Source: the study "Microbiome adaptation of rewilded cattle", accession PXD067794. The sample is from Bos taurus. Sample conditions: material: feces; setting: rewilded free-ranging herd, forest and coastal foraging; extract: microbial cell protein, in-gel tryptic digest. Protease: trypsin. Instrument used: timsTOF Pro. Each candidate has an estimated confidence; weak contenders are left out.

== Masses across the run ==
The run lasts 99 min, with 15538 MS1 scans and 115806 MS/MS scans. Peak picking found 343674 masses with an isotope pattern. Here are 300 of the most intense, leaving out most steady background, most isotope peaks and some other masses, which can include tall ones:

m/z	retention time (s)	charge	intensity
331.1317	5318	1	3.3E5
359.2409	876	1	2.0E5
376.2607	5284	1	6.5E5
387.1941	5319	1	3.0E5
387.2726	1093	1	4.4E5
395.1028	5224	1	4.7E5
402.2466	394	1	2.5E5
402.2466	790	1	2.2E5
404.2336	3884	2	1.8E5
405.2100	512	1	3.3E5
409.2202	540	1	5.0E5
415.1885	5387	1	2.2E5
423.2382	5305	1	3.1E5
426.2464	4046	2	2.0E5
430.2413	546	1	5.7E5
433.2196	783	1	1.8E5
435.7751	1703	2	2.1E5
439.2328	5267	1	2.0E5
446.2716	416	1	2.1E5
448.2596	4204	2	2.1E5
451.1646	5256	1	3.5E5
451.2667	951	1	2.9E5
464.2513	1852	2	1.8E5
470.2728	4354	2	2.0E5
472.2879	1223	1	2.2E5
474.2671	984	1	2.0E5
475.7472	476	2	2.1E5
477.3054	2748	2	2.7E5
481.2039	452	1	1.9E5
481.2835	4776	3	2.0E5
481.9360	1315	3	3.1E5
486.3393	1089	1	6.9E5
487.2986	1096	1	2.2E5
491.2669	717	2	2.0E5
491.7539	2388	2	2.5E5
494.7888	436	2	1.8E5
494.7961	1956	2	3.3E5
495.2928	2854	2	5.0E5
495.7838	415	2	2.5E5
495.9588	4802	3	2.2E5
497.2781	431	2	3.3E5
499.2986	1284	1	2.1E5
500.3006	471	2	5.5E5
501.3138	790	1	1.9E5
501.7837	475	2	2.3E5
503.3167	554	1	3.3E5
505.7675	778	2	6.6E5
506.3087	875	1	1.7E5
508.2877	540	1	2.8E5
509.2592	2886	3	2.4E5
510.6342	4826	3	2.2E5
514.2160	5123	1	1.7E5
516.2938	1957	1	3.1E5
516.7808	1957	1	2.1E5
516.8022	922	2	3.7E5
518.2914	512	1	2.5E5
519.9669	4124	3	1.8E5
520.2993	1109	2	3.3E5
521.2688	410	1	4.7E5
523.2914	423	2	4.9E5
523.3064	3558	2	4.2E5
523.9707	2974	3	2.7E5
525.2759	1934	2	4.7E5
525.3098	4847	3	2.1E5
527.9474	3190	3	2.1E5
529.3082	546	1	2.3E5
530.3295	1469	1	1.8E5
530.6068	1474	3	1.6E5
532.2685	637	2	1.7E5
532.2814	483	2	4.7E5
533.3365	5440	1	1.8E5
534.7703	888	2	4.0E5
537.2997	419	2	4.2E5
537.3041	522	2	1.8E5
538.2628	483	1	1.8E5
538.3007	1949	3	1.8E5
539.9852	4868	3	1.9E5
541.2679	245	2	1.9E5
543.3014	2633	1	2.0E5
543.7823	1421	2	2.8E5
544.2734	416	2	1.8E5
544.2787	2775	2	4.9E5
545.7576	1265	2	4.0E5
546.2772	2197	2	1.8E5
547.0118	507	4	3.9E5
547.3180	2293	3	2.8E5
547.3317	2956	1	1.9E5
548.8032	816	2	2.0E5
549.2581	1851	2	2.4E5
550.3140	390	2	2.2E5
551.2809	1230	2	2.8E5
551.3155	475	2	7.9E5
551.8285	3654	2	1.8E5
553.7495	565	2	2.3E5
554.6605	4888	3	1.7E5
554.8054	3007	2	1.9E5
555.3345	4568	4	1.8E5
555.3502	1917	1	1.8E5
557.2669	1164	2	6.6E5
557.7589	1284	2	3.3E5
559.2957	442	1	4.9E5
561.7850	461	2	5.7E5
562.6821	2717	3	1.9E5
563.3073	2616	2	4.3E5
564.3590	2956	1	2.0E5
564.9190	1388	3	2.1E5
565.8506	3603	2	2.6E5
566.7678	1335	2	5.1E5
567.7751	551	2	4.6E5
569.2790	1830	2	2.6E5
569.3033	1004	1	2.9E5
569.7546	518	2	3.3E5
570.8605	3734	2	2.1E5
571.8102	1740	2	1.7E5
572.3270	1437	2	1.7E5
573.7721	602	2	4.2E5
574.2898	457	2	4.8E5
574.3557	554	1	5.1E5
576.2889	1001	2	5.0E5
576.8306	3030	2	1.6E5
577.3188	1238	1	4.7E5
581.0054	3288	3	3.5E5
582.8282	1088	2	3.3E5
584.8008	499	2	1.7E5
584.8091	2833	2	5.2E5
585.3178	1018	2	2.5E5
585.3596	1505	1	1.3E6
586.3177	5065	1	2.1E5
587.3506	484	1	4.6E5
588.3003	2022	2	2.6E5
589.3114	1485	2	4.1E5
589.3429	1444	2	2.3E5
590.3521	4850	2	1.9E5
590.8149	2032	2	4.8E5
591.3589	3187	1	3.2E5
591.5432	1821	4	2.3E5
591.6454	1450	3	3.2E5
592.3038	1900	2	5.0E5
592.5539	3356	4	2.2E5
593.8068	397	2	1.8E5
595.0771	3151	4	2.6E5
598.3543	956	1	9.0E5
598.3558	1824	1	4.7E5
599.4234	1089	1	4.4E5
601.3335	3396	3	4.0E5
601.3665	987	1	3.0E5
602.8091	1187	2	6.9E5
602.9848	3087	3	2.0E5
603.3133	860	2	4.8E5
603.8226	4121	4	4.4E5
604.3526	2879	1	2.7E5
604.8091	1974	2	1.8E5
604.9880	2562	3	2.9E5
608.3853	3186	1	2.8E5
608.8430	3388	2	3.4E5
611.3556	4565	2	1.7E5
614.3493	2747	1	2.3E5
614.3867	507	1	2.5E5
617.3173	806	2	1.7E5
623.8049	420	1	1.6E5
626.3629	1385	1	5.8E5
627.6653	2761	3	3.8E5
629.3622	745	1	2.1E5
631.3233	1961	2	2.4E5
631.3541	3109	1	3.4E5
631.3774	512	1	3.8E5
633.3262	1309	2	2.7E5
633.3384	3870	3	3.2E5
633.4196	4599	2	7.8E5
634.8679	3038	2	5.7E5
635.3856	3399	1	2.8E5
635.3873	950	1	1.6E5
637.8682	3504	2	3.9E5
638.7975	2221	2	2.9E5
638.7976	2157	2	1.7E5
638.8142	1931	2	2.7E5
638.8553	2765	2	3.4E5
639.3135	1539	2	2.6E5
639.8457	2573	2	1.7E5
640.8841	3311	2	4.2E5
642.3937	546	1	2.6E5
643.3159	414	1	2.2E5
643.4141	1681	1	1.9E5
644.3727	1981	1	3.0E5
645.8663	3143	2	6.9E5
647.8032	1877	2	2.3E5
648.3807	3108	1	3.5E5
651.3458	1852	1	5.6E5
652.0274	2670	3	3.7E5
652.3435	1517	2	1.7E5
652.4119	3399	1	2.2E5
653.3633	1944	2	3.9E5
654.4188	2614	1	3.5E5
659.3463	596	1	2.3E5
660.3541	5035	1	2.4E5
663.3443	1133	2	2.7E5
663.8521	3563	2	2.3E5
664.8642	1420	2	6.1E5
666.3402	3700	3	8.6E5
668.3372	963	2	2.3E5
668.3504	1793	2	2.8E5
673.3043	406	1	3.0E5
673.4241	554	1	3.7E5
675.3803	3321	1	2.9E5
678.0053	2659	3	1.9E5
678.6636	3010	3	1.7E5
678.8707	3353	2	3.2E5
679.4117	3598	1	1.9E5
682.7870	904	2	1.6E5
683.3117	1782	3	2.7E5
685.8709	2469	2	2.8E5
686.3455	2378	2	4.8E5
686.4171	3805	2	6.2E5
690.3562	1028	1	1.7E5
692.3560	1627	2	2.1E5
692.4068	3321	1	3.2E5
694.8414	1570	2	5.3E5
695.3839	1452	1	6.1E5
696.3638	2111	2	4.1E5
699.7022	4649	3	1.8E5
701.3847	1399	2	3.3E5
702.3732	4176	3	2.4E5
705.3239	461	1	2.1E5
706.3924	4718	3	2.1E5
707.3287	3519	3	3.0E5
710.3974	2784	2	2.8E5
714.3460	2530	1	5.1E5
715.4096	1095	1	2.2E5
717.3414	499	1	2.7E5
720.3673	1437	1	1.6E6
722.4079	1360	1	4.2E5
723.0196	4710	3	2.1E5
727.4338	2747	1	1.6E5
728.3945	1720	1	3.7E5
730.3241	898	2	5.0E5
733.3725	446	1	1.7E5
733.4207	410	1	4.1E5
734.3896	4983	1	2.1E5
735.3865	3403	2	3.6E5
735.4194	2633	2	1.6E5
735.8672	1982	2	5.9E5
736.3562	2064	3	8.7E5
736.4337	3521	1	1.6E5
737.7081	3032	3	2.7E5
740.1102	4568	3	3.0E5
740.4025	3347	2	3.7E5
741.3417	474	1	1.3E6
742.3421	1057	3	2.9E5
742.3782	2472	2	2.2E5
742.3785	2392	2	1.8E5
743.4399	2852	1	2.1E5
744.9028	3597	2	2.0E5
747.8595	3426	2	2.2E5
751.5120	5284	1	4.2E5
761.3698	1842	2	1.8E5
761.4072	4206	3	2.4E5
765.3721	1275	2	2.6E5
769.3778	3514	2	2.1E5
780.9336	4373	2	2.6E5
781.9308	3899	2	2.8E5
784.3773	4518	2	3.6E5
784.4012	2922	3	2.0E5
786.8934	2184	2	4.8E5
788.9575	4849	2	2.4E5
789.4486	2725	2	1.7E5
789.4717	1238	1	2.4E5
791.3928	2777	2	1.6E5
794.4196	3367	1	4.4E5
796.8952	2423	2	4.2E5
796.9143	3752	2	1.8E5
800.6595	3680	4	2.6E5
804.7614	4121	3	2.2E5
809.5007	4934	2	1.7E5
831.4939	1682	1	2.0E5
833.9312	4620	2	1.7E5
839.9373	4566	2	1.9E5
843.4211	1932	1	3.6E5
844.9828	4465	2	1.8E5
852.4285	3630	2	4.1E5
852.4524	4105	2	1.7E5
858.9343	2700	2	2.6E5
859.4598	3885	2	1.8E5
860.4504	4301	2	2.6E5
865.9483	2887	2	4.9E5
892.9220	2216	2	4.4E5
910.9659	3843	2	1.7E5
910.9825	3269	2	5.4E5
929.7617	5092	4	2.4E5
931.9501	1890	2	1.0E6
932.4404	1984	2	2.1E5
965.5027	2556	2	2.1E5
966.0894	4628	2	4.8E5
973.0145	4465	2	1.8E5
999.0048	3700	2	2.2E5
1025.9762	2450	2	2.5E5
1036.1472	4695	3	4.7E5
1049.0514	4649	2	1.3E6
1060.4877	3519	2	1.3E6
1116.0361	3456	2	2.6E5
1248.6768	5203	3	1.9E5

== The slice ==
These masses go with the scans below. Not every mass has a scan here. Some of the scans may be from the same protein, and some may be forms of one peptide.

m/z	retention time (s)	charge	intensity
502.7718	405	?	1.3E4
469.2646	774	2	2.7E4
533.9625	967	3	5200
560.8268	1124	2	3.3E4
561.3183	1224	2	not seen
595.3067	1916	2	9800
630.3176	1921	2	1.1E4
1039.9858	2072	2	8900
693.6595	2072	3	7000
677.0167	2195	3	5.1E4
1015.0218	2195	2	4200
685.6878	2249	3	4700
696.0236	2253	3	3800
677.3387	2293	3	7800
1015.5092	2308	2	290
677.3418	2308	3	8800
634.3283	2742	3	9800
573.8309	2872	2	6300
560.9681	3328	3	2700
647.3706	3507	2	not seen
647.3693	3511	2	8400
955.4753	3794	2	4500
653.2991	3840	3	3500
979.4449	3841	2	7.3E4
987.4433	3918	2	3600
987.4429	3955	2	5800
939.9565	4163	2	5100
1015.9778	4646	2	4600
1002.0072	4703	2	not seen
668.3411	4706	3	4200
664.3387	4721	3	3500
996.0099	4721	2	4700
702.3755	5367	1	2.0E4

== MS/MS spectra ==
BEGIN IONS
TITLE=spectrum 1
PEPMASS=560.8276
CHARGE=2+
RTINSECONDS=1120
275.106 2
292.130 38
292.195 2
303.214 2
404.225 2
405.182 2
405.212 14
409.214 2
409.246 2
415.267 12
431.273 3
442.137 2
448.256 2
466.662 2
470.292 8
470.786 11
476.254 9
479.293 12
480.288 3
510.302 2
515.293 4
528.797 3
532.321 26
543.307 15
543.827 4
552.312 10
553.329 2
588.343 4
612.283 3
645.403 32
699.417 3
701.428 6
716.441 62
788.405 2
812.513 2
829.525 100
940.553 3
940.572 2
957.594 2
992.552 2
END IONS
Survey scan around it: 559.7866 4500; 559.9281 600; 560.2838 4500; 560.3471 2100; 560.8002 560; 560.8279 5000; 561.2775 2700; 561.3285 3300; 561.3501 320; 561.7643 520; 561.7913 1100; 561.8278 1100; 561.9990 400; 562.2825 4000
What it could be:
  YQLAITQRK (almost certain, 99%)
Protein: Primary amine oxidase, liver isozyme (Q29437)
Labelled peaks:
303.214 y2
431.273 y3
532.321 y4
645.403 y5
716.441 y6
829.525 y7
415.267 y7^2
957.594 y8
479.293 y8^2
292.130 b2
405.212 b3
476.254 b4
515.293 y4-NH3
699.417 y6-NH3
940.553 y8-NH3
470.292 y8-H2O^2
470.786 y8-NH3^2
275.106 b2-NH3
448.256 a4
552.312 p-NH3^2

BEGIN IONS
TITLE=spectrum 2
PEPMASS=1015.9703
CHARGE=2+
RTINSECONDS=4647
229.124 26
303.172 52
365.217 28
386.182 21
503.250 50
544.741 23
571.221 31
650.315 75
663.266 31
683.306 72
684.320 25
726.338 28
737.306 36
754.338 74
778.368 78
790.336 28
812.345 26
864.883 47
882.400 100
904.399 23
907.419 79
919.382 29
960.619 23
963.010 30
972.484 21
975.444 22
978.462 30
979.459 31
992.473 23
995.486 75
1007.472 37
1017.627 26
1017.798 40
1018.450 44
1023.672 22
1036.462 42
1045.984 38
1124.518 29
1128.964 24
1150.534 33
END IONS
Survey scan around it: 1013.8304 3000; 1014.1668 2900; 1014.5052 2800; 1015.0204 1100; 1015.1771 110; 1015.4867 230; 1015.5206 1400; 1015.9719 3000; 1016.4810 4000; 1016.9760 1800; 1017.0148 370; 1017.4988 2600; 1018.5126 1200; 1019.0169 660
What it could be:
  YYENLAQLEEQFEAGQV (almost certain, 99%)
Protein: Primary amine oxidase, liver isozyme (Q29437)
Labelled peaks:
503.250 y5
650.315 y6
778.368 y7
907.419 y8
1036.462 y9
683.306 b5
754.338 b6
882.400 b7
995.486 b8
1124.518 b9
1018.450 y9-H2O
978.462 b8-NH3
979.459 b8-NH3 M+1

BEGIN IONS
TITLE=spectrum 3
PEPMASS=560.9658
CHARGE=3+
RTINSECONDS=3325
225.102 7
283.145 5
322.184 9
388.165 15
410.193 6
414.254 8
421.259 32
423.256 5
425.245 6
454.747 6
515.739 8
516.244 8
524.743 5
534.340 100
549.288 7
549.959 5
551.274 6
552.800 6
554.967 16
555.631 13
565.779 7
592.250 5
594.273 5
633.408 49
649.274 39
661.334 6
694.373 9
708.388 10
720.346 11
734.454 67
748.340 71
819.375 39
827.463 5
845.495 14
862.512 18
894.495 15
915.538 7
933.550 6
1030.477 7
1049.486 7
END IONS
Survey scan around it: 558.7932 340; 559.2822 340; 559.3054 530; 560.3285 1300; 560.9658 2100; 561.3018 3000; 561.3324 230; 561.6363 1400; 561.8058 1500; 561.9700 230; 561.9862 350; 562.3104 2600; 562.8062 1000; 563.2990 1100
What it could be:
  SHYFGGVAQTVLVFR (almost certain, 99%)
Protein: Primary amine oxidase, liver isozyme (Q29437)
Labelled peaks:
322.184 y2
421.259 y3
534.340 y4
633.408 y5
734.454 y6
862.512 y7
933.550 y8
225.102 b2
388.165 b3
592.250 b5
649.274 b6
748.340 b7
819.375 b8
410.193 b8^2
524.743 b10^2
845.495 y7-NH3
915.538 y8-H2O
1030.477 b10-H2O
515.739 b10-H2O^2
720.346 a7
554.967 p-H2O^3
516.244 b10-H2O^2 M+1

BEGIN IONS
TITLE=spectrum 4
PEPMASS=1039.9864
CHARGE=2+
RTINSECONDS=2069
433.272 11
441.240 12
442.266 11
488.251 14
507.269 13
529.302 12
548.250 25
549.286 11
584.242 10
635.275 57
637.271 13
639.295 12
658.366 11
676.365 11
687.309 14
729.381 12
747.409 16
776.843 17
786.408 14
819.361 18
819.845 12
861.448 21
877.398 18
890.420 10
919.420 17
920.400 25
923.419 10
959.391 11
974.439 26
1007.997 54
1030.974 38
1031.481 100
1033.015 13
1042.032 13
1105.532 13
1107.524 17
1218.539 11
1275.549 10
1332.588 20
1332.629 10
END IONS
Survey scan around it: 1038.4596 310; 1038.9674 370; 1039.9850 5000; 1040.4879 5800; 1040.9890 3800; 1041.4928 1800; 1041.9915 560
What it could be:
  IQTVSFAGGPM(ox)PQNSPM(ox)ER (almost certain, 99%)
Protein: Primary amine oxidase, liver isozyme (Q29437)
Labelled peaks:
548.250 y4
635.275 y5
877.398 y7
974.439 y8
1218.539 y10
1275.549 y11
1332.588 y12
819.361 y15^2
919.420 y17^2
442.266 b4
529.302 b5
676.365 b6
747.409 b7
861.448 b9
1105.532 b11
658.366 b6-H2O
729.381 b7-H2O
786.408 b8-H2O
1030.974 p-H2O^2
1031.481 p-NH3^2

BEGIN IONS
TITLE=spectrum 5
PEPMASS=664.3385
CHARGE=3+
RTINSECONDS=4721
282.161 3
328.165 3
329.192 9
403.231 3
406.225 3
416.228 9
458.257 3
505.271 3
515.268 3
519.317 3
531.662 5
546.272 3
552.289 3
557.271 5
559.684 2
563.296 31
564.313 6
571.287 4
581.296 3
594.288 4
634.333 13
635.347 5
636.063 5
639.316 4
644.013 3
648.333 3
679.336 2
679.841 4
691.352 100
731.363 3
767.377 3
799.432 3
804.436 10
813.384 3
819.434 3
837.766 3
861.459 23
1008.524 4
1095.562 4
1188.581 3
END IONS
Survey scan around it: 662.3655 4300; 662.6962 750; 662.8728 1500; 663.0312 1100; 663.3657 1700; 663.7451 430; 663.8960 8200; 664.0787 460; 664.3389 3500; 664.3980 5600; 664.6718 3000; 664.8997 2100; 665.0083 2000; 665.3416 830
What it could be:
  VASSLW(kyn)TFSFGLGAFSGPR (highly likely, 90%)
Protein: Primary amine oxidase, liver isozyme (Q29437)
Labelled peaks:
329.192 y3
416.228 y4
563.296 y5
634.333 y6
691.352 y7
804.436 y8
861.459 y9
1008.524 y10
1095.562 y11
767.377 y14^2
458.257 b5
648.333 b6
546.272 y5-NH3
731.363 b7-H2O

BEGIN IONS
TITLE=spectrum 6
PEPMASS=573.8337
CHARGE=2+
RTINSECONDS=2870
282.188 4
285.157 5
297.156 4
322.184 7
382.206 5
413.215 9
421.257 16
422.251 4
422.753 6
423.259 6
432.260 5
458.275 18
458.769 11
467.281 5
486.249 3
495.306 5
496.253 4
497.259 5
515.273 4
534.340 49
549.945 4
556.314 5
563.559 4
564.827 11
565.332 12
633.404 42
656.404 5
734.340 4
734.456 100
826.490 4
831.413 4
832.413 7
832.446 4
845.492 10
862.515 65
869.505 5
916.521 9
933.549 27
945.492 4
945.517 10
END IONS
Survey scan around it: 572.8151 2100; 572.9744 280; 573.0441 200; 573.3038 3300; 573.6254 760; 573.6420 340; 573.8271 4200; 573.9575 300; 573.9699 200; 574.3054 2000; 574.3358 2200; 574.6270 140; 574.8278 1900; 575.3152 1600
Against scan 3, the neutral mass is about 534.22 Da lighter. Shared peaks include scan 3's y2, y3, y4, y5, y6, y7 and y8. Shifted by that mass: scan 3's b8 to 285.157 (b4 here).
What it could be:
  GGVAQTVLVFR (almost certain, 99%)
Protein: Primary amine oxidase, liver isozyme (Q29437)
Labelled peaks:
322.184 y2
421.257 y3
534.340 y4
633.404 y5
734.456 y6
862.515 y7
933.549 y8
467.281 y8^2
285.157 b4
413.215 b5
845.492 y7-NH3
422.753 y7-H2O^2
916.521 y8-NH3
458.275 y8-H2O^2
458.769 y8-NH3^2
496.253 b6-H2O
564.827 p-H2O^2
423.259 y7-H2O^2 M+1
565.332 p-H2O^2 M+1

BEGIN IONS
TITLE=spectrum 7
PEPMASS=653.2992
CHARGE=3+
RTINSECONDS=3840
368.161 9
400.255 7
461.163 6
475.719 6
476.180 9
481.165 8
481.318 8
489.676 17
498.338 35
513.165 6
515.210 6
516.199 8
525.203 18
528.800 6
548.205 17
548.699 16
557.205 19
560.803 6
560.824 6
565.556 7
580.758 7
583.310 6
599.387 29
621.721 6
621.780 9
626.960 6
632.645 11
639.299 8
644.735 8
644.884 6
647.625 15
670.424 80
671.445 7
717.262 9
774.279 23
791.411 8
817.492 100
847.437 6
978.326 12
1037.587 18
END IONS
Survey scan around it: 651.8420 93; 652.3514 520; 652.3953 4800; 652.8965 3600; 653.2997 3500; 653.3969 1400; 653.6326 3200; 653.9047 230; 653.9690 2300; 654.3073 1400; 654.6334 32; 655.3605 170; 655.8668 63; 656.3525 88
What it could be:
  YM(ox)DSGFGM(ox)GYFATPLIR (almost certain, 99%)
Protein: Primary amine oxidase, liver isozyme (Q29437)
Labelled peaks:
498.338 y4
599.387 y5
670.424 y6
817.492 y7
1037.587 y9
513.165 b4
717.262 b6
774.279 b7
978.326 b9
481.318 y4-NH3
647.625 p-NH3^3
368.161 internal GYF

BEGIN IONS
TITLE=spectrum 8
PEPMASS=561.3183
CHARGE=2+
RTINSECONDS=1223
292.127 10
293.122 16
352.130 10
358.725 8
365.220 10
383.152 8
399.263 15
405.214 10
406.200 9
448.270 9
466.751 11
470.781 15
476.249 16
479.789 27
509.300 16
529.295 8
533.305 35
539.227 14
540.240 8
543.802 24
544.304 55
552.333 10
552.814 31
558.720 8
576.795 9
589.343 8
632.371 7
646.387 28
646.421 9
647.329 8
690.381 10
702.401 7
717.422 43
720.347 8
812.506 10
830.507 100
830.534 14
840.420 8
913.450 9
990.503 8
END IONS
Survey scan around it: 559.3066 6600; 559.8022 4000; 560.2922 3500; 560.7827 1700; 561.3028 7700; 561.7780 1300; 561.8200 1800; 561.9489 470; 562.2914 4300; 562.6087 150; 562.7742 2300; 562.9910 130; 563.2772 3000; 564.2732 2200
Compared with scan 1, the neutral mass is about 0.98 Da heavier. Shared peaks include that scan's b2, b3 and b4. Moved by the same mass, divided by the ion's charge: that scan's y4 to 533.305, y5 to 646.387, y6 to 717.422, y7 to 830.507, y8^2 to 479.789.
What it could be:
  YQLAITQ(deam)RK (highly likely, 95%)
Protein: Primary amine oxidase, liver isozyme (Q29437)
Labelled peaks:
533.305 y4
646.387 y5
717.422 y6
830.507 y7
479.789 y8^2
292.127 b2
405.214 b3
476.249 b4
589.343 b5
690.381 b6
812.506 y7-H2O
470.781 y8-H2O^2
552.814 p-NH3^2
399.263 internal LAIT

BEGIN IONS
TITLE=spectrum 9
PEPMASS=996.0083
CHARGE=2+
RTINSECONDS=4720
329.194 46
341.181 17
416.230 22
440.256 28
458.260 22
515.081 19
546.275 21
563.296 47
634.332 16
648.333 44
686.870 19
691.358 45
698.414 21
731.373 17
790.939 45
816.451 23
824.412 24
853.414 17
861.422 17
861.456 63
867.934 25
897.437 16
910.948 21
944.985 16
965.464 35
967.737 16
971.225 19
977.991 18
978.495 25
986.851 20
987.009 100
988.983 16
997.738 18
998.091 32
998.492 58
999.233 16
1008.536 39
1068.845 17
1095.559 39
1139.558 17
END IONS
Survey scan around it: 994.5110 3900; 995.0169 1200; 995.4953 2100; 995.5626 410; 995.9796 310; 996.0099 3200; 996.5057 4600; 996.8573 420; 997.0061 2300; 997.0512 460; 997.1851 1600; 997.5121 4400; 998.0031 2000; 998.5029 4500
Same neutral mass as scan 5, at another charge and at about the same time. Recurring here: scan 5's y3, y4, y5, y6, y7, y9, y10 and y11.
What it could be:
  VASSLW(kyn)TFSFGLGAFSGPR (highly likely, 90%)
Protein: Primary amine oxidase, liver isozyme (Q29437)
Labelled peaks:
329.194 y3
416.230 y4
563.296 y5
634.332 y6
691.358 y7
861.456 y9
1008.536 y10
1095.559 y11
910.948 y17^2
458.260 b5
648.333 b6
546.275 y5-NH3
440.256 b5-H2O
731.373 b7-H2O
965.464 b9-H2O
987.009 p-H2O^2

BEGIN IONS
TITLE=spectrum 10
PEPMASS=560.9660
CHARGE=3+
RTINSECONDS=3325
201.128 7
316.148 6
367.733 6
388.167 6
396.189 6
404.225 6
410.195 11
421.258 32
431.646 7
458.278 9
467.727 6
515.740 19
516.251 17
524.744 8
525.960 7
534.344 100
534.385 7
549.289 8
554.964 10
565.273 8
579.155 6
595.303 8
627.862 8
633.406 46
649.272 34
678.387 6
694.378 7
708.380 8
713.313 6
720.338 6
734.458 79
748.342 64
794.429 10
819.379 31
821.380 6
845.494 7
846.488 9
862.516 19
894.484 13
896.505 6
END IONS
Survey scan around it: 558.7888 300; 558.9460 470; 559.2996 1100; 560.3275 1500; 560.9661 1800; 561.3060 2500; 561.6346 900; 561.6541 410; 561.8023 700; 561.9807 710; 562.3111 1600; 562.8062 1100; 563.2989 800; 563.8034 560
Same precursor as scan 3 and at about the same time. Shared peaks include that scan's b8, b8^2, b10^2, y3, y4, y5, y6 and y7.
What it could be:
  SHYFGGVAQTVLVFR (almost certain, 99%)
Protein: Primary amine oxidase, liver isozyme (Q29437)
Labelled peaks:
421.258 y3
534.344 y4
633.406 y5
734.458 y6
367.733 y6^2
862.516 y7
388.167 b3
649.272 b6
748.342 b7
819.379 b8
410.195 b8^2
524.744 b10^2
404.225 y3-NH3
845.494 y7-NH3
458.278 y8-H2O^2
515.740 b10-H2O^2
565.273 b11-H2O^2
554.964 p-H2O^3

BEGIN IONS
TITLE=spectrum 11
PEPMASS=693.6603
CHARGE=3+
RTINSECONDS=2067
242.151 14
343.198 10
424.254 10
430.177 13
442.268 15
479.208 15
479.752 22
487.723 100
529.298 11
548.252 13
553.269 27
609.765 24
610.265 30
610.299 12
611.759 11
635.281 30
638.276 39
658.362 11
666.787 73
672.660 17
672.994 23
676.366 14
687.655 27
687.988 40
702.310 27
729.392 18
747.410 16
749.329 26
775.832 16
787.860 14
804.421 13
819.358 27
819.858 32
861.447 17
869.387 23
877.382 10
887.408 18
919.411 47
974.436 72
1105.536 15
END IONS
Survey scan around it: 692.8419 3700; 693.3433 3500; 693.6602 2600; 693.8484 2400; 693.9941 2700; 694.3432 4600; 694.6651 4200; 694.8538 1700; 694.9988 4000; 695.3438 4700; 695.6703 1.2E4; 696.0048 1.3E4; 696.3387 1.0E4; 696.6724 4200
The same neutral mass as scan 4, in a different charge state and at about the same time. Recurring here: scan 4's b9, b11, y4, y5, y7, y8, y15^2 and y17^2.
What it could be:
  IQTVSFAGGPM(ox)PQNSPM(ox)ER (almost certain, 99%)
Protein: Primary amine oxidase, liver isozyme (Q29437)
Labelled peaks:
548.252 y4
635.281 y5
749.329 y6
877.382 y7
974.436 y8
487.723 y8^2
609.765 y10^2
638.276 y11^2
666.787 y12^2
702.310 y13^2
775.832 y14^2
819.358 y15^2
919.411 y17^2
242.151 b2
343.198 b3
442.268 b4
529.298 b5
676.366 b6
747.410 b7
804.421 b8
861.447 b9
1105.536 b11
479.208 y8-NH3^2
424.254 b4-H2O
658.362 b6-H2O
729.392 b7-H2O
687.655 p-H2O^3
687.988 p-NH3^3
610.265 y10^2 M+1
819.858 y15^2 M+1

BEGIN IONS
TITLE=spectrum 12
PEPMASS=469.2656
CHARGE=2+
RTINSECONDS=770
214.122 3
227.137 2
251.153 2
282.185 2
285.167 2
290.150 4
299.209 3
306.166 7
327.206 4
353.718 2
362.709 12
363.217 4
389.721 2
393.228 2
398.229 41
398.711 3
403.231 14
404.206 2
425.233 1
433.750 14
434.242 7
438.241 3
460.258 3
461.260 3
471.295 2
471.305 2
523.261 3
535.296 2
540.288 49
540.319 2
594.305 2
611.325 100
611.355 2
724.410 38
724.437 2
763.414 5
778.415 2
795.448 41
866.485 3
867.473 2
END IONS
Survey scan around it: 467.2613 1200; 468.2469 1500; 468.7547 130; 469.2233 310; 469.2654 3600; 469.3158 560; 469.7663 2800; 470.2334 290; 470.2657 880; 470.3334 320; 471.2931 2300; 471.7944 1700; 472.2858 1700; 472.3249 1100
What it could be:
  AAALAHLDR (almost certain, 99%)
Protein: Primary amine oxidase, liver isozyme (Q29437) (or a close relative)
Labelled peaks:
290.150 y2
403.231 y3
540.288 y4
611.325 y5
306.166 y5^2
724.410 y6
362.709 y6^2
795.448 y7
398.229 y7^2
866.485 y8
433.750 y8^2
214.122 b3
327.206 b4
535.296 b6
763.414 b8
523.261 y4-NH3
594.305 y5-NH3
778.415 y7-NH3
389.721 y7-NH3^2
425.233 y8-NH3^2
299.209 a4
460.258 p-H2O^2
251.153 internal HL

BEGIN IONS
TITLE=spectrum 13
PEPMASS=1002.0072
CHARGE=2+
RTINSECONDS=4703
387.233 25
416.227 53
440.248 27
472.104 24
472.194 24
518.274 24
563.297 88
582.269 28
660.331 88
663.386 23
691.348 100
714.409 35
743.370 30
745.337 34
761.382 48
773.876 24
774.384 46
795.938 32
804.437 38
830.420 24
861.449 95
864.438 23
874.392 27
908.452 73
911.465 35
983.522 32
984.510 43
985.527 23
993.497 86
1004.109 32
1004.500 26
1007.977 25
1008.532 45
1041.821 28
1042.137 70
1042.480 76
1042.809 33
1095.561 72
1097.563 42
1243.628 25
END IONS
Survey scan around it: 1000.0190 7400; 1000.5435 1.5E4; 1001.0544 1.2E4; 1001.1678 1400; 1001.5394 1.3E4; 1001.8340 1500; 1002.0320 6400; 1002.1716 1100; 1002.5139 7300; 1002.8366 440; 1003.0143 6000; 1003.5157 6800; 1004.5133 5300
Against scan 9, the neutral mass is about 12.00 Da heavier. Recurring here: that scan's y4, y5, y7, y9, y10 and y11. Shifted by that mass: scan 9's b6 to 660.331.
What it could be:
  VASSLW(ox)TFSFGLGAFSGPR (more likely than not, 75%)
Protein: Primary amine oxidase, liver isozyme (Q29437), if the peptide is right
Labelled peaks:
416.227 y4
563.297 y5
691.348 y7
804.437 y8
861.449 y9
1008.532 y10
1095.561 y11
660.331 b6
761.382 b7
908.452 b8
864.438 y16-H2O^2
440.248 b5-H2O
743.370 b7-H2O
993.497 p-NH3^2

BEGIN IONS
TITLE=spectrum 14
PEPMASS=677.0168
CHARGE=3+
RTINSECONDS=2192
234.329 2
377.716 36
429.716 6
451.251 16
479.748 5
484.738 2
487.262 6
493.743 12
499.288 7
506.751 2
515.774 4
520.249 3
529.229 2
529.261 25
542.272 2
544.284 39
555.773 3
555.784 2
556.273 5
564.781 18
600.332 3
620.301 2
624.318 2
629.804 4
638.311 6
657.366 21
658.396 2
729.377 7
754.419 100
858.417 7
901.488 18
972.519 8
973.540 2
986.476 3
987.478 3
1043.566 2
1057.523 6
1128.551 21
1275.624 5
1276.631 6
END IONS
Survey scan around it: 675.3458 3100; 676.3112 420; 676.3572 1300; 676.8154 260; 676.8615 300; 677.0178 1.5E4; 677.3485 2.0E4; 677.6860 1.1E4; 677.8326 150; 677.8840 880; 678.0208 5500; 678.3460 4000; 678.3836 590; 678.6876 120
What it could be:
  KQLETEEQAAFPLGGASPR (almost certain, 99%)
Protein: Primary amine oxidase, liver isozyme (Q29437) (or a close relative)
Labelled peaks:
487.262 y5
544.284 y6
657.366 y7
754.419 y8
377.716 y8^2
901.488 y9
451.251 y9^2
972.519 y10
1043.566 y11
499.288 b4
600.332 b5
729.377 b6
858.417 b7
429.716 b7^2
986.476 b8
493.743 b8^2
1057.523 b9
529.261 b9^2
1128.551 b10
564.781 b10^2
1275.624 b11
638.311 b11^2
484.738 b8-H2O^2
520.249 b9-H2O^2
555.773 b10-H2O^2
556.273 b10-NH3^2
629.804 b11-NH3^2
987.478 b8 M+1
1276.631 b11 M+1

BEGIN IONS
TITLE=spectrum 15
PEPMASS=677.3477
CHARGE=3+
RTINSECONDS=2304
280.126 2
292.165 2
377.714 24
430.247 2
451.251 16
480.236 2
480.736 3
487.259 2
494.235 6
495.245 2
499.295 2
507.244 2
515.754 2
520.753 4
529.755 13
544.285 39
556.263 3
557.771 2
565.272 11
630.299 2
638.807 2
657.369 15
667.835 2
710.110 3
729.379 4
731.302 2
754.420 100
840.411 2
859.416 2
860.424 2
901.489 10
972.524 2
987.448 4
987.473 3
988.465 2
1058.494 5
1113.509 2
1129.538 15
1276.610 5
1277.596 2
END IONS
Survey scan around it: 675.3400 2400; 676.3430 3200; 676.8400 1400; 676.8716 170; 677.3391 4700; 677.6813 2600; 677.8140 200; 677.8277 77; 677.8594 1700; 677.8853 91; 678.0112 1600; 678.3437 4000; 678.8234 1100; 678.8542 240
Relative to scan 14, the neutral mass is about 0.99 Da heavier. Recurring here: scan 14's y5, y6, y7, y8, y8^2, y9, y9^2 and y10. Shifted by that mass, divided by the ion's charge: scan 14's b8 to 987.473, b8^2 to 494.235, b9 to 1058.494, b9^2 to 529.755, b10 to 1129.538.
What it could be:
  KQLETEEQ(deam)AAFPLGGASPR (highly likely, 95%)
Protein: Primary amine oxidase, liver isozyme (Q29437) (or a close relative)
Labelled peaks:
430.247 y4
487.259 y5
544.285 y6
657.369 y7
754.420 y8
377.714 y8^2
901.489 y9
451.251 y9^2
972.524 y10
729.379 b6
987.473 b8
494.235 b8^2
1058.494 b9
529.755 b9^2
1129.538 b10
565.272 b10^2
1276.610 b11
638.807 b11^2
840.411 b7-H2O
520.753 b9-H2O^2
556.263 b10-H2O^2
630.299 b11-NH3^2

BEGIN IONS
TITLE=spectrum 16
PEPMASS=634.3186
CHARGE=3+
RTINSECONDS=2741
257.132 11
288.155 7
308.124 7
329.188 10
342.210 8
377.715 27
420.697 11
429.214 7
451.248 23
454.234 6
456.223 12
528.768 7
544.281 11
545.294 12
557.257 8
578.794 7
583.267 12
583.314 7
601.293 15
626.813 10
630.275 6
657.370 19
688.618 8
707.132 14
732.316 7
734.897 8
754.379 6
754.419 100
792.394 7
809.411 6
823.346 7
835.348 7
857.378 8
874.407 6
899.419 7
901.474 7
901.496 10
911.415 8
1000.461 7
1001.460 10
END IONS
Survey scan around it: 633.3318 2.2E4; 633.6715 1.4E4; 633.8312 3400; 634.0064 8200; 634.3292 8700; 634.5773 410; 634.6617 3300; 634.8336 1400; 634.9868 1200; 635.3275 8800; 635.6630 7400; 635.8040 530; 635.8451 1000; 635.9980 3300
Relative to scan 14, the neutral mass is about 128.09 Da lighter. Recurring here: scan 14's y6, y7, y8, y8^2, y9 and y9^2. Moved by the same mass: that scan's b6 to 601.293 (b5 here), b10 to 1000.461 (b9 here).
What it could be:
  QLETEEQAAFPLGGASPR (highly likely, 90%)
Protein: Primary amine oxidase, liver isozyme (Q29437) (or a close relative)
Labelled peaks:
544.281 y6
657.370 y7
329.188 y7^2
754.419 y8
377.715 y8^2
901.496 y9
451.248 y9^2
601.293 b5
1000.461 b9
454.234 b4-H2O
583.267 b5-H2O
911.415 b8-H2O

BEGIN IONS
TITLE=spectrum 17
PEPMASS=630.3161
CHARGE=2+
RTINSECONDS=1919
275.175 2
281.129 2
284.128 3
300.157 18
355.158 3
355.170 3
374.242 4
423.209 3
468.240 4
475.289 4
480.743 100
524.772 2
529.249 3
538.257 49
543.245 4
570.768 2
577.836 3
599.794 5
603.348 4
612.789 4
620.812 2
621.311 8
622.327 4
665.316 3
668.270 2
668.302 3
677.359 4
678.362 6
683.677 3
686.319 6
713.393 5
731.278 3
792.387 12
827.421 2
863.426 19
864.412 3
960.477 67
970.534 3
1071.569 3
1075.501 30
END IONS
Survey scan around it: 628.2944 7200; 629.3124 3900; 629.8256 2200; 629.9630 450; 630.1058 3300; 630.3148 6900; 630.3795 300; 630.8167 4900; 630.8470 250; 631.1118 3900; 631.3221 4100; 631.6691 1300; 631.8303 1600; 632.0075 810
What it could be:
  ALDPADW(ox)TVQK (highly likely, 90%)
Protein: Primary amine oxidase, liver isozyme (Q29437)
Labelled peaks:
275.175 y2
374.242 y3
475.289 y4
677.359 y5
792.387 y6
863.426 y7
960.477 y8
480.743 y8^2
1075.501 y9
538.257 y9^2
300.157 b3
468.240 b5
423.209 y7-H2O^2
529.249 y9-H2O^2
621.311 p-H2O^2
686.319 internal PADW(ox)TV

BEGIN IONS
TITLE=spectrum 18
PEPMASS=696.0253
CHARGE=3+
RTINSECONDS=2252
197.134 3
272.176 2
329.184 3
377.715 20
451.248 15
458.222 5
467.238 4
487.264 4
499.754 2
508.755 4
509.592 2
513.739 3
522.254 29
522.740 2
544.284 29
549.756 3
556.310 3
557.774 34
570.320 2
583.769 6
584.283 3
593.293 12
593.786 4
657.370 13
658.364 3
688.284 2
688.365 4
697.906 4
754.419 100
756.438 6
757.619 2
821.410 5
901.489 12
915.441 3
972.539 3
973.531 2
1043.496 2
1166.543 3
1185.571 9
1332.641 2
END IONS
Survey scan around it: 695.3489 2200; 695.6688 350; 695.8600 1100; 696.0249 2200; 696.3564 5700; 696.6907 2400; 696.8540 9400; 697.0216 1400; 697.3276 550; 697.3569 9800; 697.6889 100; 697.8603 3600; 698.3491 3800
What it could be:
  (cam)-KQLETEEQAAFPLGGASPR (about even, 45%)
  K(cam)QLETEEQAAFPLGGASPR (less likely, 25%)
  KQLE(cam)TEEQAAFPLGGASPR (less likely, 5%)
Positional isomers that this scan does not fully resolve.
Protein: Primary amine oxidase, liver isozyme (Q29437) (or a close relative), if the peptide is right
Labelled peaks, taking the likeliest candidate:
272.176 y2
487.264 y5
544.284 y6
657.370 y7
754.419 y8
377.715 y8^2
901.489 y9
451.248 y9^2
972.539 y10
556.310 b4
329.184 b5^2
915.441 b7
458.222 b7^2
1043.496 b8
522.254 b8^2
557.774 b9^2
1185.571 b10
593.293 b10^2
1332.641 b11
821.410 y16-H2O^2
513.739 b8-NH3^2
584.283 b10-H2O^2

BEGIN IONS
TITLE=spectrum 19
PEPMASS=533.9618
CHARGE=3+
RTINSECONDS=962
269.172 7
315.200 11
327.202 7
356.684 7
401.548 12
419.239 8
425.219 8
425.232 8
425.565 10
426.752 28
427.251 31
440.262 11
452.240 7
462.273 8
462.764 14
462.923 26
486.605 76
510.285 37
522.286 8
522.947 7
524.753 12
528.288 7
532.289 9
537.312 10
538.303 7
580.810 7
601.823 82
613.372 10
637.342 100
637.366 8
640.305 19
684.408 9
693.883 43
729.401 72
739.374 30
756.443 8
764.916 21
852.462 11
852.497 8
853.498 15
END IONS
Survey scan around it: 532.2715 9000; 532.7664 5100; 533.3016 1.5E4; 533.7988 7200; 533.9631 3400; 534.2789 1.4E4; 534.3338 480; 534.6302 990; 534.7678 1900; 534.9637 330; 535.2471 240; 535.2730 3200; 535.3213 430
Compared with scan 12, this peptide measures about 662.35 Da heavier. The peaks in common include scan 12's b4. Moved by the same mass, divided by the ion's charge: that scan's y5^2 to 637.342 (y12^2 here), y6^2 to 693.883 (y13^2 here), y7^2 to 729.401 (y14^2 here), y8^2 to 764.916 (y15^2 here).
What it could be:
  AAALAHLDRGSPPPAR (almost certain, 99%)
Protein: Primary amine oxidase, liver isozyme (Q29437)
Labelled peaks:
440.262 y4
537.312 y5
419.239 y8^2
601.823 y11^2
637.342 y12^2
693.883 y13^2
462.923 y13^3
729.401 y14^2
486.605 y14^3
764.916 y15^2
510.285 y15^3
327.202 b4
532.289 b11^2
580.810 b12^2
528.288 p-NH3^3

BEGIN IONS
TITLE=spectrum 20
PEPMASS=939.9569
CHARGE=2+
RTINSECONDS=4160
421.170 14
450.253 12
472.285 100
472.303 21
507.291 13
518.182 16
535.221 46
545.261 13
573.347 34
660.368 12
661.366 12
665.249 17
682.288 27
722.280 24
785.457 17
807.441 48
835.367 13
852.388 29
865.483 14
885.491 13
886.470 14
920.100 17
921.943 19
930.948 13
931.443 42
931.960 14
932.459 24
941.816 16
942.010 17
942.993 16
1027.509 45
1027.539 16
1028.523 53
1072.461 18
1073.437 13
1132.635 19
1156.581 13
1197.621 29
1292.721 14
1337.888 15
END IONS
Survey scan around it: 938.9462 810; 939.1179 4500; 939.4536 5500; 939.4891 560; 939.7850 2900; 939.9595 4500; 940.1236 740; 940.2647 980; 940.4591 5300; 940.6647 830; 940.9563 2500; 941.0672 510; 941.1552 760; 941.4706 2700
What it could be:
  YADANFGLGYFSTPLSR (almost certain, 99%)
Protein: a variant or close relative of Primary amine oxidase, liver isozyme (Q29437)
Labelled peaks:
472.285 y4
573.347 y5
660.368 y6
807.441 y7
1027.509 y9
1197.621 y11
421.170 b4
535.221 b5
682.288 b6
852.388 b8
1072.461 b10
518.182 b5-NH3
665.249 b6-NH3
722.280 b7-NH3
835.367 b8-NH3
930.948 p-H2O^2
931.443 p-NH3^2

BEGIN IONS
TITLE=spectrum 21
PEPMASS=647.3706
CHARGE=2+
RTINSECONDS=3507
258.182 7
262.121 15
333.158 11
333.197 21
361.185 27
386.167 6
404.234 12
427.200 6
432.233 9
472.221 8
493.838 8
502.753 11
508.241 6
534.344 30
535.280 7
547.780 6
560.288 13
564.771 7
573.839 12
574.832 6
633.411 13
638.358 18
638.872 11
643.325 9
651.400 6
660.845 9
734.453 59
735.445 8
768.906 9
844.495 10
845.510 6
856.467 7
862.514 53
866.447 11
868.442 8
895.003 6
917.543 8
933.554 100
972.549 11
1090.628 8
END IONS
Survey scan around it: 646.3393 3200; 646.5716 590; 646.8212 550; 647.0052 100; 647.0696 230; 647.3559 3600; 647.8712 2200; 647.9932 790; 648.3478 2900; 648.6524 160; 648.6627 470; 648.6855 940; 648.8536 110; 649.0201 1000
Relative to scan 6, the neutral mass is about 147.07 Da heavier. Shared peaks include scan 6's y4, y5, y6, y7 and y8. Moved by the same mass: scan 6's b5 to 560.288 (b6 here).
What it could be:
  FGGVAQTVLVFR (almost certain, 99%)
Protein: Primary amine oxidase, liver isozyme (Q29437)
Labelled peaks:
534.344 y4
633.411 y5
734.453 y6
862.514 y7
933.554 y8
573.839 y11^2
262.121 b3
361.185 b4
560.288 b6
972.549 b10
404.234 y3-NH3
844.495 y7-H2O
643.325 b7-H2O
856.467 b9-NH3
638.358 p-H2O^2

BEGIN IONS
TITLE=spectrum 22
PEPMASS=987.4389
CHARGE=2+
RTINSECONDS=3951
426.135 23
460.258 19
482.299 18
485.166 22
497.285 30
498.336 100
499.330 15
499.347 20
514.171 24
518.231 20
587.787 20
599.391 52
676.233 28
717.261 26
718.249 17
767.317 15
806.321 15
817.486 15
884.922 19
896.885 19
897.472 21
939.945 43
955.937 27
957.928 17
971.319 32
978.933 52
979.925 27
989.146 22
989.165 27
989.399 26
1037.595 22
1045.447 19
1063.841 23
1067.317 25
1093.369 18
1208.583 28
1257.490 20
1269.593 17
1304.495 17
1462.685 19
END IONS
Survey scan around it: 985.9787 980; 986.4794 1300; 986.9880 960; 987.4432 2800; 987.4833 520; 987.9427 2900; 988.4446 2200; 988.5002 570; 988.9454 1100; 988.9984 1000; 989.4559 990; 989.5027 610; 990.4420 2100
What it could be:
  YM(ox)DSGFGM(diox)GYFATPLIR (about even, 40%)
Protein: Primary amine oxidase, liver isozyme (Q29437), if the peptide is right
Labelled peaks:
498.336 y4
599.391 y5
817.486 y7
1037.595 y9
426.135 b3
717.261 b6
978.933 p-NH3^2

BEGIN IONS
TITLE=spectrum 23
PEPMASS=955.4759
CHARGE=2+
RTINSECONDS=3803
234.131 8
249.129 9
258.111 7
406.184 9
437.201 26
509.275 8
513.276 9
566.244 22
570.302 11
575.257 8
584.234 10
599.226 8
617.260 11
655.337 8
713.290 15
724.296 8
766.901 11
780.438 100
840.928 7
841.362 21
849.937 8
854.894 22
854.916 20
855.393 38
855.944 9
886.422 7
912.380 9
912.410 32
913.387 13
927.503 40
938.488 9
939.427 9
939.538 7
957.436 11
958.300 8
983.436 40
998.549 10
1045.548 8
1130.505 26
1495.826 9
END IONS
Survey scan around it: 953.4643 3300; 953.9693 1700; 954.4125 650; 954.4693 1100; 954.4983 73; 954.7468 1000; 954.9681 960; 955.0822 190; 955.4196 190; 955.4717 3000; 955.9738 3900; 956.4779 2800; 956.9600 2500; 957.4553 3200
What it could be:
  (pyro)-QLETEEQAAFPLGGPSPR (highly likely, 90%)
Protein: a variant or close relative of Primary amine oxidase, liver isozyme (Q29437)
Labelled peaks:
513.276 y5
570.302 y6
780.438 y8
927.503 y9
998.549 y10
713.290 b6
841.362 b7
912.380 b8
983.436 b9
1130.505 b10
655.337 y13-NH3^2
437.201 b4-H2O
566.244 b5-H2O
258.111 internal EQ
509.275 internal PLGGPS

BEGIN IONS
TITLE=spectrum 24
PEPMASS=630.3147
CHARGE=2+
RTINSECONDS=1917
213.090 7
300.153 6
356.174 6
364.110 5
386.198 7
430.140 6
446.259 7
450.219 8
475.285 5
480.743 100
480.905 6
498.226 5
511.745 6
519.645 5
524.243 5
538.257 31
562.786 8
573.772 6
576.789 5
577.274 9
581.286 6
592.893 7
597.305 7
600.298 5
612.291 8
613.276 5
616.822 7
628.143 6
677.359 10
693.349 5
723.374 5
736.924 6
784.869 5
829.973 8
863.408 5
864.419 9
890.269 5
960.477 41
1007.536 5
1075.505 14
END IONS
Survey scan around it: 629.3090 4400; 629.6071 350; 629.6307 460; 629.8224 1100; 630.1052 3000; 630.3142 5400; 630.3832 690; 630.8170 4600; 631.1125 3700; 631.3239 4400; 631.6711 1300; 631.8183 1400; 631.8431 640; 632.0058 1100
What it could be:
  ALDPADW(ox)TVQK (about even, 40%)
Protein: Primary amine oxidase, liver isozyme (Q29437), if the peptide is right
Labelled peaks:
475.285 y4
677.359 y5
960.477 y8
480.743 y8^2
1075.505 y9
538.257 y9^2
300.153 b3

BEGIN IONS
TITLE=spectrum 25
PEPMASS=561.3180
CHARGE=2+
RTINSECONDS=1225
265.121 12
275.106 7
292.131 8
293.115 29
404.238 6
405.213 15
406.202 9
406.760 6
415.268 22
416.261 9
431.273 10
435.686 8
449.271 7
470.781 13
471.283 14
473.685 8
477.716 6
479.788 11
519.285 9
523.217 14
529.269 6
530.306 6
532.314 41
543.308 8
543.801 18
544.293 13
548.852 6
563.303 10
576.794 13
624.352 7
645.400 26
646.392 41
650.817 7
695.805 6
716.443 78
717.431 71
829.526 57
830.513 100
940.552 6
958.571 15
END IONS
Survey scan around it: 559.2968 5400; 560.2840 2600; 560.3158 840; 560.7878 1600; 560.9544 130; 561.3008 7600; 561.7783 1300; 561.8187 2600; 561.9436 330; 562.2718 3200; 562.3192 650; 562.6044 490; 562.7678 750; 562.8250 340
Against scan 1, the neutral mass is about 0.98 Da heavier. The peaks in common include scan 1's y3, y4, y5, y6, y7 and y7^2. Shifted by that mass, divided by the ion's charge: scan 1's b2 to 293.115, b3 to 406.202, y8 to 958.571, y8^2 to 479.788.
What it could be:
  YQ(deam)LAITQRK (almost certain, 98%)
Protein: Primary amine oxidase, liver isozyme (Q29437)
Labelled peaks:
431.273 y3
532.314 y4
645.400 y5
716.443 y6
829.526 y7
415.268 y7^2
958.571 y8
479.788 y8^2
293.115 b2
406.202 b3
940.552 y8-H2O
470.781 y8-H2O^2
471.283 y8-NH3^2
275.106 b2-H2O
265.121 a2

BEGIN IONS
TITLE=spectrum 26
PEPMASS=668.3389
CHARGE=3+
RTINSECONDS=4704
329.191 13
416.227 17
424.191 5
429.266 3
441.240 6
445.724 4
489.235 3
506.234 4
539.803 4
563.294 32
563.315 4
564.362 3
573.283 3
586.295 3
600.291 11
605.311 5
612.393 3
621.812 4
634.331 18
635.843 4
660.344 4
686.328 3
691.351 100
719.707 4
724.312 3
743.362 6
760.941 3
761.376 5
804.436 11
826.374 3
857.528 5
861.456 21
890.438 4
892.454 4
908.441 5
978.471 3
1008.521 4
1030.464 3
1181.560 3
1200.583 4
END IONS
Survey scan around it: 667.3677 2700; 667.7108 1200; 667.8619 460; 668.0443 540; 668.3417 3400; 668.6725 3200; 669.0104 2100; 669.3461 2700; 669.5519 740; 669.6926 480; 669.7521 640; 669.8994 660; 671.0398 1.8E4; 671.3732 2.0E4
Relative to scan 9, this peptide measures about 11.99 Da heavier. The peaks in common include scan 9's y3, y4, y5, y6, y7, y9 and y10.
What it could be:
  VASSLW(ox)TFSFGLGAFSGPR (more likely than not, 70%)
Protein: Primary amine oxidase, liver isozyme (Q29437), if the peptide is right
Labelled peaks:
329.191 y3
416.227 y4
563.294 y5
634.331 y6
691.351 y7
804.436 y8
861.456 y9
1008.521 y10
621.812 y12^2
660.344 b6
761.376 b7
908.441 b8
743.362 b7-H2O
890.438 b8-H2O
1181.560 b11-H2O

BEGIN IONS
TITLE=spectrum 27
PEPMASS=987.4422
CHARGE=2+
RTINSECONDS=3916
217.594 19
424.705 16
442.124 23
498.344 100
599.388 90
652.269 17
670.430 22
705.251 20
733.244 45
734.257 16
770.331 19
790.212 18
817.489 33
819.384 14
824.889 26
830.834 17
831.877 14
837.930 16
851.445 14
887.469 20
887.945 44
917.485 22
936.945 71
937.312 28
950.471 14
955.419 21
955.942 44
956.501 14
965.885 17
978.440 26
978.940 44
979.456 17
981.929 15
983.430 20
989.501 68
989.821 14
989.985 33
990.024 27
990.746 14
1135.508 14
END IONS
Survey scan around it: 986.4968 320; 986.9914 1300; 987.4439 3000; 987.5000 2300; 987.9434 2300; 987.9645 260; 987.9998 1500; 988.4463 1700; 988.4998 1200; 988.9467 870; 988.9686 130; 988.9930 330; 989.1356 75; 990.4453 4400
What it could be:
  YM(diox)DSGFGM(ox)GYFATPLIR (less likely, 35%)
Protein: Primary amine oxidase, liver isozyme (Q29437), if the peptide is right
Labelled peaks:
498.344 y4
599.388 y5
670.430 y6
817.489 y7
442.124 b3
733.244 b6
937.312 b8
705.251 a6
978.440 p-H2O^2
978.940 p-NH3^2

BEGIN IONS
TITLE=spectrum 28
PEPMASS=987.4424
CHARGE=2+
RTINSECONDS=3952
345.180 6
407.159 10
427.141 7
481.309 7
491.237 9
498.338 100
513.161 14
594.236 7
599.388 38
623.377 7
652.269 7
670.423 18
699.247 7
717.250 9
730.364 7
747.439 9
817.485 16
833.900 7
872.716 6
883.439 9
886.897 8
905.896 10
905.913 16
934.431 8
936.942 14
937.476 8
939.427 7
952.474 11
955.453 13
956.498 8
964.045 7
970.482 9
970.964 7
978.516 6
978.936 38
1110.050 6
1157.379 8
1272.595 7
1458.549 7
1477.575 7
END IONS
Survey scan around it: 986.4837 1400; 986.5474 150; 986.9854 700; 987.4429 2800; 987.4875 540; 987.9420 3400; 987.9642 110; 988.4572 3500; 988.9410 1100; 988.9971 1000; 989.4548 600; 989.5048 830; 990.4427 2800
What it could be:
  YM(ox)DSGFGM(diox)GYFATPLIR (about even, 40%)
Protein: Primary amine oxidase, liver isozyme (Q29437), if the peptide is right
Labelled peaks:
498.338 y4
599.388 y5
670.423 y6
817.485 y7
905.913 y16^2
513.161 b4
717.250 b6
1157.379 b10
481.309 y4-NH3
699.247 b6-H2O
1458.549 b13-H2O
978.936 p-NH3^2

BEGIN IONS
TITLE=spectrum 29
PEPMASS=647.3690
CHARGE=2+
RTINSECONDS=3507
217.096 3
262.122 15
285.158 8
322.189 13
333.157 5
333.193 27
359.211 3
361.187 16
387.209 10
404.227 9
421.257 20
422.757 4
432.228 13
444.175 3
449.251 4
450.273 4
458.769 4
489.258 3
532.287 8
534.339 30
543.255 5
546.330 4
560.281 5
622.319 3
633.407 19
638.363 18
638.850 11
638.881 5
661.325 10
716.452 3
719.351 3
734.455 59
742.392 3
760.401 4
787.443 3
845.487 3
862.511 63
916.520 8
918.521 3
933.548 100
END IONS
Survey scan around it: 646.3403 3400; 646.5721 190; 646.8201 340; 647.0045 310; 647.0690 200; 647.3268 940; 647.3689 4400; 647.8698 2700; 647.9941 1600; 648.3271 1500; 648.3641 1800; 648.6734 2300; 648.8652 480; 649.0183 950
The same precursor as scan 21 and at about the same time. Shared peaks include that scan's b3, b4, b6, y4, y5, y6, y7 and y8.
What it could be:
  FGGVAQTVLVFR (almost certain, 99%)
Protein: Primary amine oxidase, liver isozyme (Q29437)
Labelled peaks:
322.189 y2
421.257 y3
534.339 y4
633.407 y5
734.455 y6
862.511 y7
933.548 y8
262.122 b3
361.187 b4
432.228 b5
560.281 b6
661.325 b7
760.401 b8
404.227 y3-NH3
716.452 y6-H2O
845.487 y7-NH3
422.757 y7-H2O^2
916.520 y8-NH3
458.769 y8-NH3^2
543.255 b6-NH3
742.392 b8-H2O
333.193 a4
532.287 a6
638.363 p-H2O^2
638.850 p-NH3^2
285.158 internal GGVA

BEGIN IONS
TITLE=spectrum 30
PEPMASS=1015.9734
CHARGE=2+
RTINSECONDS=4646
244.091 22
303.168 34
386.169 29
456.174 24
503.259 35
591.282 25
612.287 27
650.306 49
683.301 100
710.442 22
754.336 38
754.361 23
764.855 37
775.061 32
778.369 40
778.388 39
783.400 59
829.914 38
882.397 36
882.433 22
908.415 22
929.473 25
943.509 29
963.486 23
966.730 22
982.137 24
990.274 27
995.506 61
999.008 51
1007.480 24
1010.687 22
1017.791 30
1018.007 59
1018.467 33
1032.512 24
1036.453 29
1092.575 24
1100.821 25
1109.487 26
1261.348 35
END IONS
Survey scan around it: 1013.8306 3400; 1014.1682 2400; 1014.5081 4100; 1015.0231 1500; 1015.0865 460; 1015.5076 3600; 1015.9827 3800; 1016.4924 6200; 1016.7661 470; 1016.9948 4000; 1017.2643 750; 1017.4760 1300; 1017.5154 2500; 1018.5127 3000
Same precursor as scan 2 and at about the same time. The peaks in common include that scan's b5, b6, b7, y6, y7 and y9.
What it could be:
  YYENLAQLEEQFEAGQV (almost certain, 99%)
Protein: Primary amine oxidase, liver isozyme (Q29437)
Labelled peaks:
303.168 y3
650.306 y6
778.369 y7
1036.453 y9
456.174 b3
683.301 b5
754.336 b6
882.397 b7

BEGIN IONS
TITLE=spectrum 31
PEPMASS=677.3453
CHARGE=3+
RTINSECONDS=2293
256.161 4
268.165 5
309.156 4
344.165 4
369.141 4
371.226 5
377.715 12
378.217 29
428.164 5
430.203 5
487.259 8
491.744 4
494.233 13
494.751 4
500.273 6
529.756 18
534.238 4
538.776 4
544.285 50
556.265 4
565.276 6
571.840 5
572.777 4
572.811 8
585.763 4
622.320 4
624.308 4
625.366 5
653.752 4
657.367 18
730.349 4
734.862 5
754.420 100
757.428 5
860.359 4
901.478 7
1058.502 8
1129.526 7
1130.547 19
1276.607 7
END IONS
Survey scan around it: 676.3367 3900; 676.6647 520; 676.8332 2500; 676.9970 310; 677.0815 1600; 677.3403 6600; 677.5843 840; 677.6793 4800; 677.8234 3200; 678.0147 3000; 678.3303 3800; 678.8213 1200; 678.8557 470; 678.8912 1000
Same precursor as scan 15 and at about the same time. A modification may sit on another residue here, which would move the fragments between the two sites. Recurring here: scan 15's b10^2, b11, y5, y6, y7, y8, y8^2 and y9.
What it could be:
  KQ(deam)LETEEQAAFPLGGASPR (highly likely, 95%)
Protein: Primary amine oxidase, liver isozyme (Q29437) (or a close relative)
Labelled peaks:
487.259 y5
544.285 y6
657.367 y7
754.420 y8
377.715 y8^2
901.478 y9
371.226 b3
500.273 b4
730.349 b6
430.203 b7^2
494.233 b8^2
1058.502 b9
529.756 b9^2
1129.526 b10
565.276 b10^2
1276.607 b11
556.265 b10-H2O^2
734.862 b13-H2O^2
268.165 internal PLG

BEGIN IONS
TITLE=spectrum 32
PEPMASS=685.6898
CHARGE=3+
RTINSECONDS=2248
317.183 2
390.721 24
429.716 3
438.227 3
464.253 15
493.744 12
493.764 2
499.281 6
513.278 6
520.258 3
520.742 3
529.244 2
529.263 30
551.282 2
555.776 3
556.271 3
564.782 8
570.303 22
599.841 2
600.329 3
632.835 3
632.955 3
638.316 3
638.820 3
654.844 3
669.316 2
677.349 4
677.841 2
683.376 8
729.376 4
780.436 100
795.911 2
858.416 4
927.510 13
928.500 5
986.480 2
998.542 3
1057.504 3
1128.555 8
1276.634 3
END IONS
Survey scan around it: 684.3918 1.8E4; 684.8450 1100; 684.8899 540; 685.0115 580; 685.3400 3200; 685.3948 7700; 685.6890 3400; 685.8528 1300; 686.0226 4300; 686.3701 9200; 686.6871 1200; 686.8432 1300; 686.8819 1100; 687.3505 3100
Against scan 23, the neutral mass is about 145.11 Da heavier. The peaks in common include scan 23's y5, y6, y8, y9 and y10. Moved by the same mass: that scan's b6 to 858.416 (b7 here), b7 to 986.480 (b8 here), b8 to 1057.504 (b9 here), b9 to 1128.555 (b10 here).
What it could be:
  KQLETEEQAAFPLGGPSPR (almost certain, 99%)
Protein: a variant or close relative of Primary amine oxidase, liver isozyme (Q29437)
Labelled peaks:
513.278 y5
570.303 y6
683.376 y7
780.436 y8
390.721 y8^2
927.510 y9
464.253 y9^2
998.542 y10
499.281 b4
600.329 b5
729.376 b6
858.416 b7
429.716 b7^2
986.480 b8
493.744 b8^2
1057.504 b9
529.263 b9^2
1128.555 b10
564.782 b10^2
638.316 b11^2
654.844 y13-H2O^2
520.258 b9-H2O^2
520.742 b9-NH3^2
555.776 b10-H2O^2
556.271 b10-NH3^2
677.841 b12-H2O^2
638.820 b11^2 M+1

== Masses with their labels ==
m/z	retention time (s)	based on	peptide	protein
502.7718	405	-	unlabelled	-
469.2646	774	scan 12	AAALAHLDR	Primary amine oxidase, liver isozyme (Q29437) (or a close relative)
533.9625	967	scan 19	AAALAHLDRGSPPPAR	Primary amine oxidase, liver isozyme (Q29437)
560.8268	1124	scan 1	YQLAITQRK	Primary amine oxidase, liver isozyme (Q29437)
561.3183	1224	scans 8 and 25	YQ(deam)LAITQRK	Primary amine oxidase, liver isozyme (Q29437)
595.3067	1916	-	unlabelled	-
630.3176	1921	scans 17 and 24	ALDPADW(ox)TVQK	Primary amine oxidase, liver isozyme (Q29437)
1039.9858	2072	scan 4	IQTVSFAGGPM(ox)PQNSPM(ox)ER	Primary amine oxidase, liver isozyme (Q29437)
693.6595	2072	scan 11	IQTVSFAGGPM(ox)PQNSPM(ox)ER	Primary amine oxidase, liver isozyme (Q29437)
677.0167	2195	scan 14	KQLETEEQAAFPLGGASPR	Primary amine oxidase, liver isozyme (Q29437) (or a close relative)
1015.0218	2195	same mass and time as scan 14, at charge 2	KQLETEEQAAFPLGGASPR	Primary amine oxidase, liver isozyme (Q29437) (or a close relative)
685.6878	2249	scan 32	KQLETEEQAAFPLGGPSPR	a variant or close relative of Primary amine oxidase, liver isozyme (Q29437)
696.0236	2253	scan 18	(cam)-KQLETEEQAAFPLGGASPR (only a guess)	Primary amine oxidase, liver isozyme (Q29437) (or a close relative), if the peptide is right
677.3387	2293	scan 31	KQ(deam)LETEEQAAFPLGGASPR	Primary amine oxidase, liver isozyme (Q29437) (or a close relative)
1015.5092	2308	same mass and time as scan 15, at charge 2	KQLETEEQ(deam)AAFPLGGASPR	Primary amine oxidase, liver isozyme (Q29437) (or a close relative)
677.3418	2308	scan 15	KQLETEEQ(deam)AAFPLGGASPR	Primary amine oxidase, liver isozyme (Q29437) (or a close relative)
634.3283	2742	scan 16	QLETEEQAAFPLGGASPR	Primary amine oxidase, liver isozyme (Q29437) (or a close relative)
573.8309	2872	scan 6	GGVAQTVLVFR	Primary amine oxidase, liver isozyme (Q29437)
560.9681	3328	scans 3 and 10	SHYFGGVAQTVLVFR	Primary amine oxidase, liver isozyme (Q29437)
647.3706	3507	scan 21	FGGVAQTVLVFR	Primary amine oxidase, liver isozyme (Q29437)
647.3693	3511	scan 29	FGGVAQTVLVFR	Primary amine oxidase, liver isozyme (Q29437)
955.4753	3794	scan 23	(pyro)-QLETEEQAAFPLGGPSPR	a variant or close relative of Primary amine oxidase, liver isozyme (Q29437)
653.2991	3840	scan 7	YM(ox)DSGFGM(ox)GYFATPLIR	Primary amine oxidase, liver isozyme (Q29437)
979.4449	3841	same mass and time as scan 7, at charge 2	YM(ox)DSGFGM(ox)GYFATPLIR	Primary amine oxidase, liver isozyme (Q29437)
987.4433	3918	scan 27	YM(diox)DSGFGM(ox)GYFATPLIR (only a guess)	Primary amine oxidase, liver isozyme (Q29437), if the peptide is right
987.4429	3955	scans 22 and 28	YM(ox)DSGFGM(diox)GYFATPLIR (only a guess)	Primary amine oxidase, liver isozyme (Q29437), if the peptide is right
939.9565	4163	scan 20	YADANFGLGYFSTPLSR	a variant or close relative of Primary amine oxidase, liver isozyme (Q29437)
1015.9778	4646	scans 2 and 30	YYENLAQLEEQFEAGQV	Primary amine oxidase, liver isozyme (Q29437)
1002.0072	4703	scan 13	VASSLW(ox)TFSFGLGAFSGPR (uncertain)	Primary amine oxidase, liver isozyme (Q29437), if the peptide is right
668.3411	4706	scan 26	VASSLW(ox)TFSFGLGAFSGPR (uncertain)	Primary amine oxidase, liver isozyme (Q29437), if the peptide is right
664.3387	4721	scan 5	VASSLW(kyn)TFSFGLGAFSGPR	Primary amine oxidase, liver isozyme (Q29437)
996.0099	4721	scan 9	VASSLW(kyn)TFSFGLGAFSGPR	Primary amine oxidase, liver isozyme (Q29437)
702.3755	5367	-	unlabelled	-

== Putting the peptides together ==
- Scans 1, 2, 3, 4, 5, 6, 7, 8, 9, 10, 11, 12, 14, 15, 16, 17, 19, 20, 21, 23, 25, 29, 30, 31 and 32: 16 peptides of Primary amine oxidase, liver isozyme (Q29437) or of its close relatives. Scans 13, 18, 22, 24, 26, 27 and 28 may belong here too.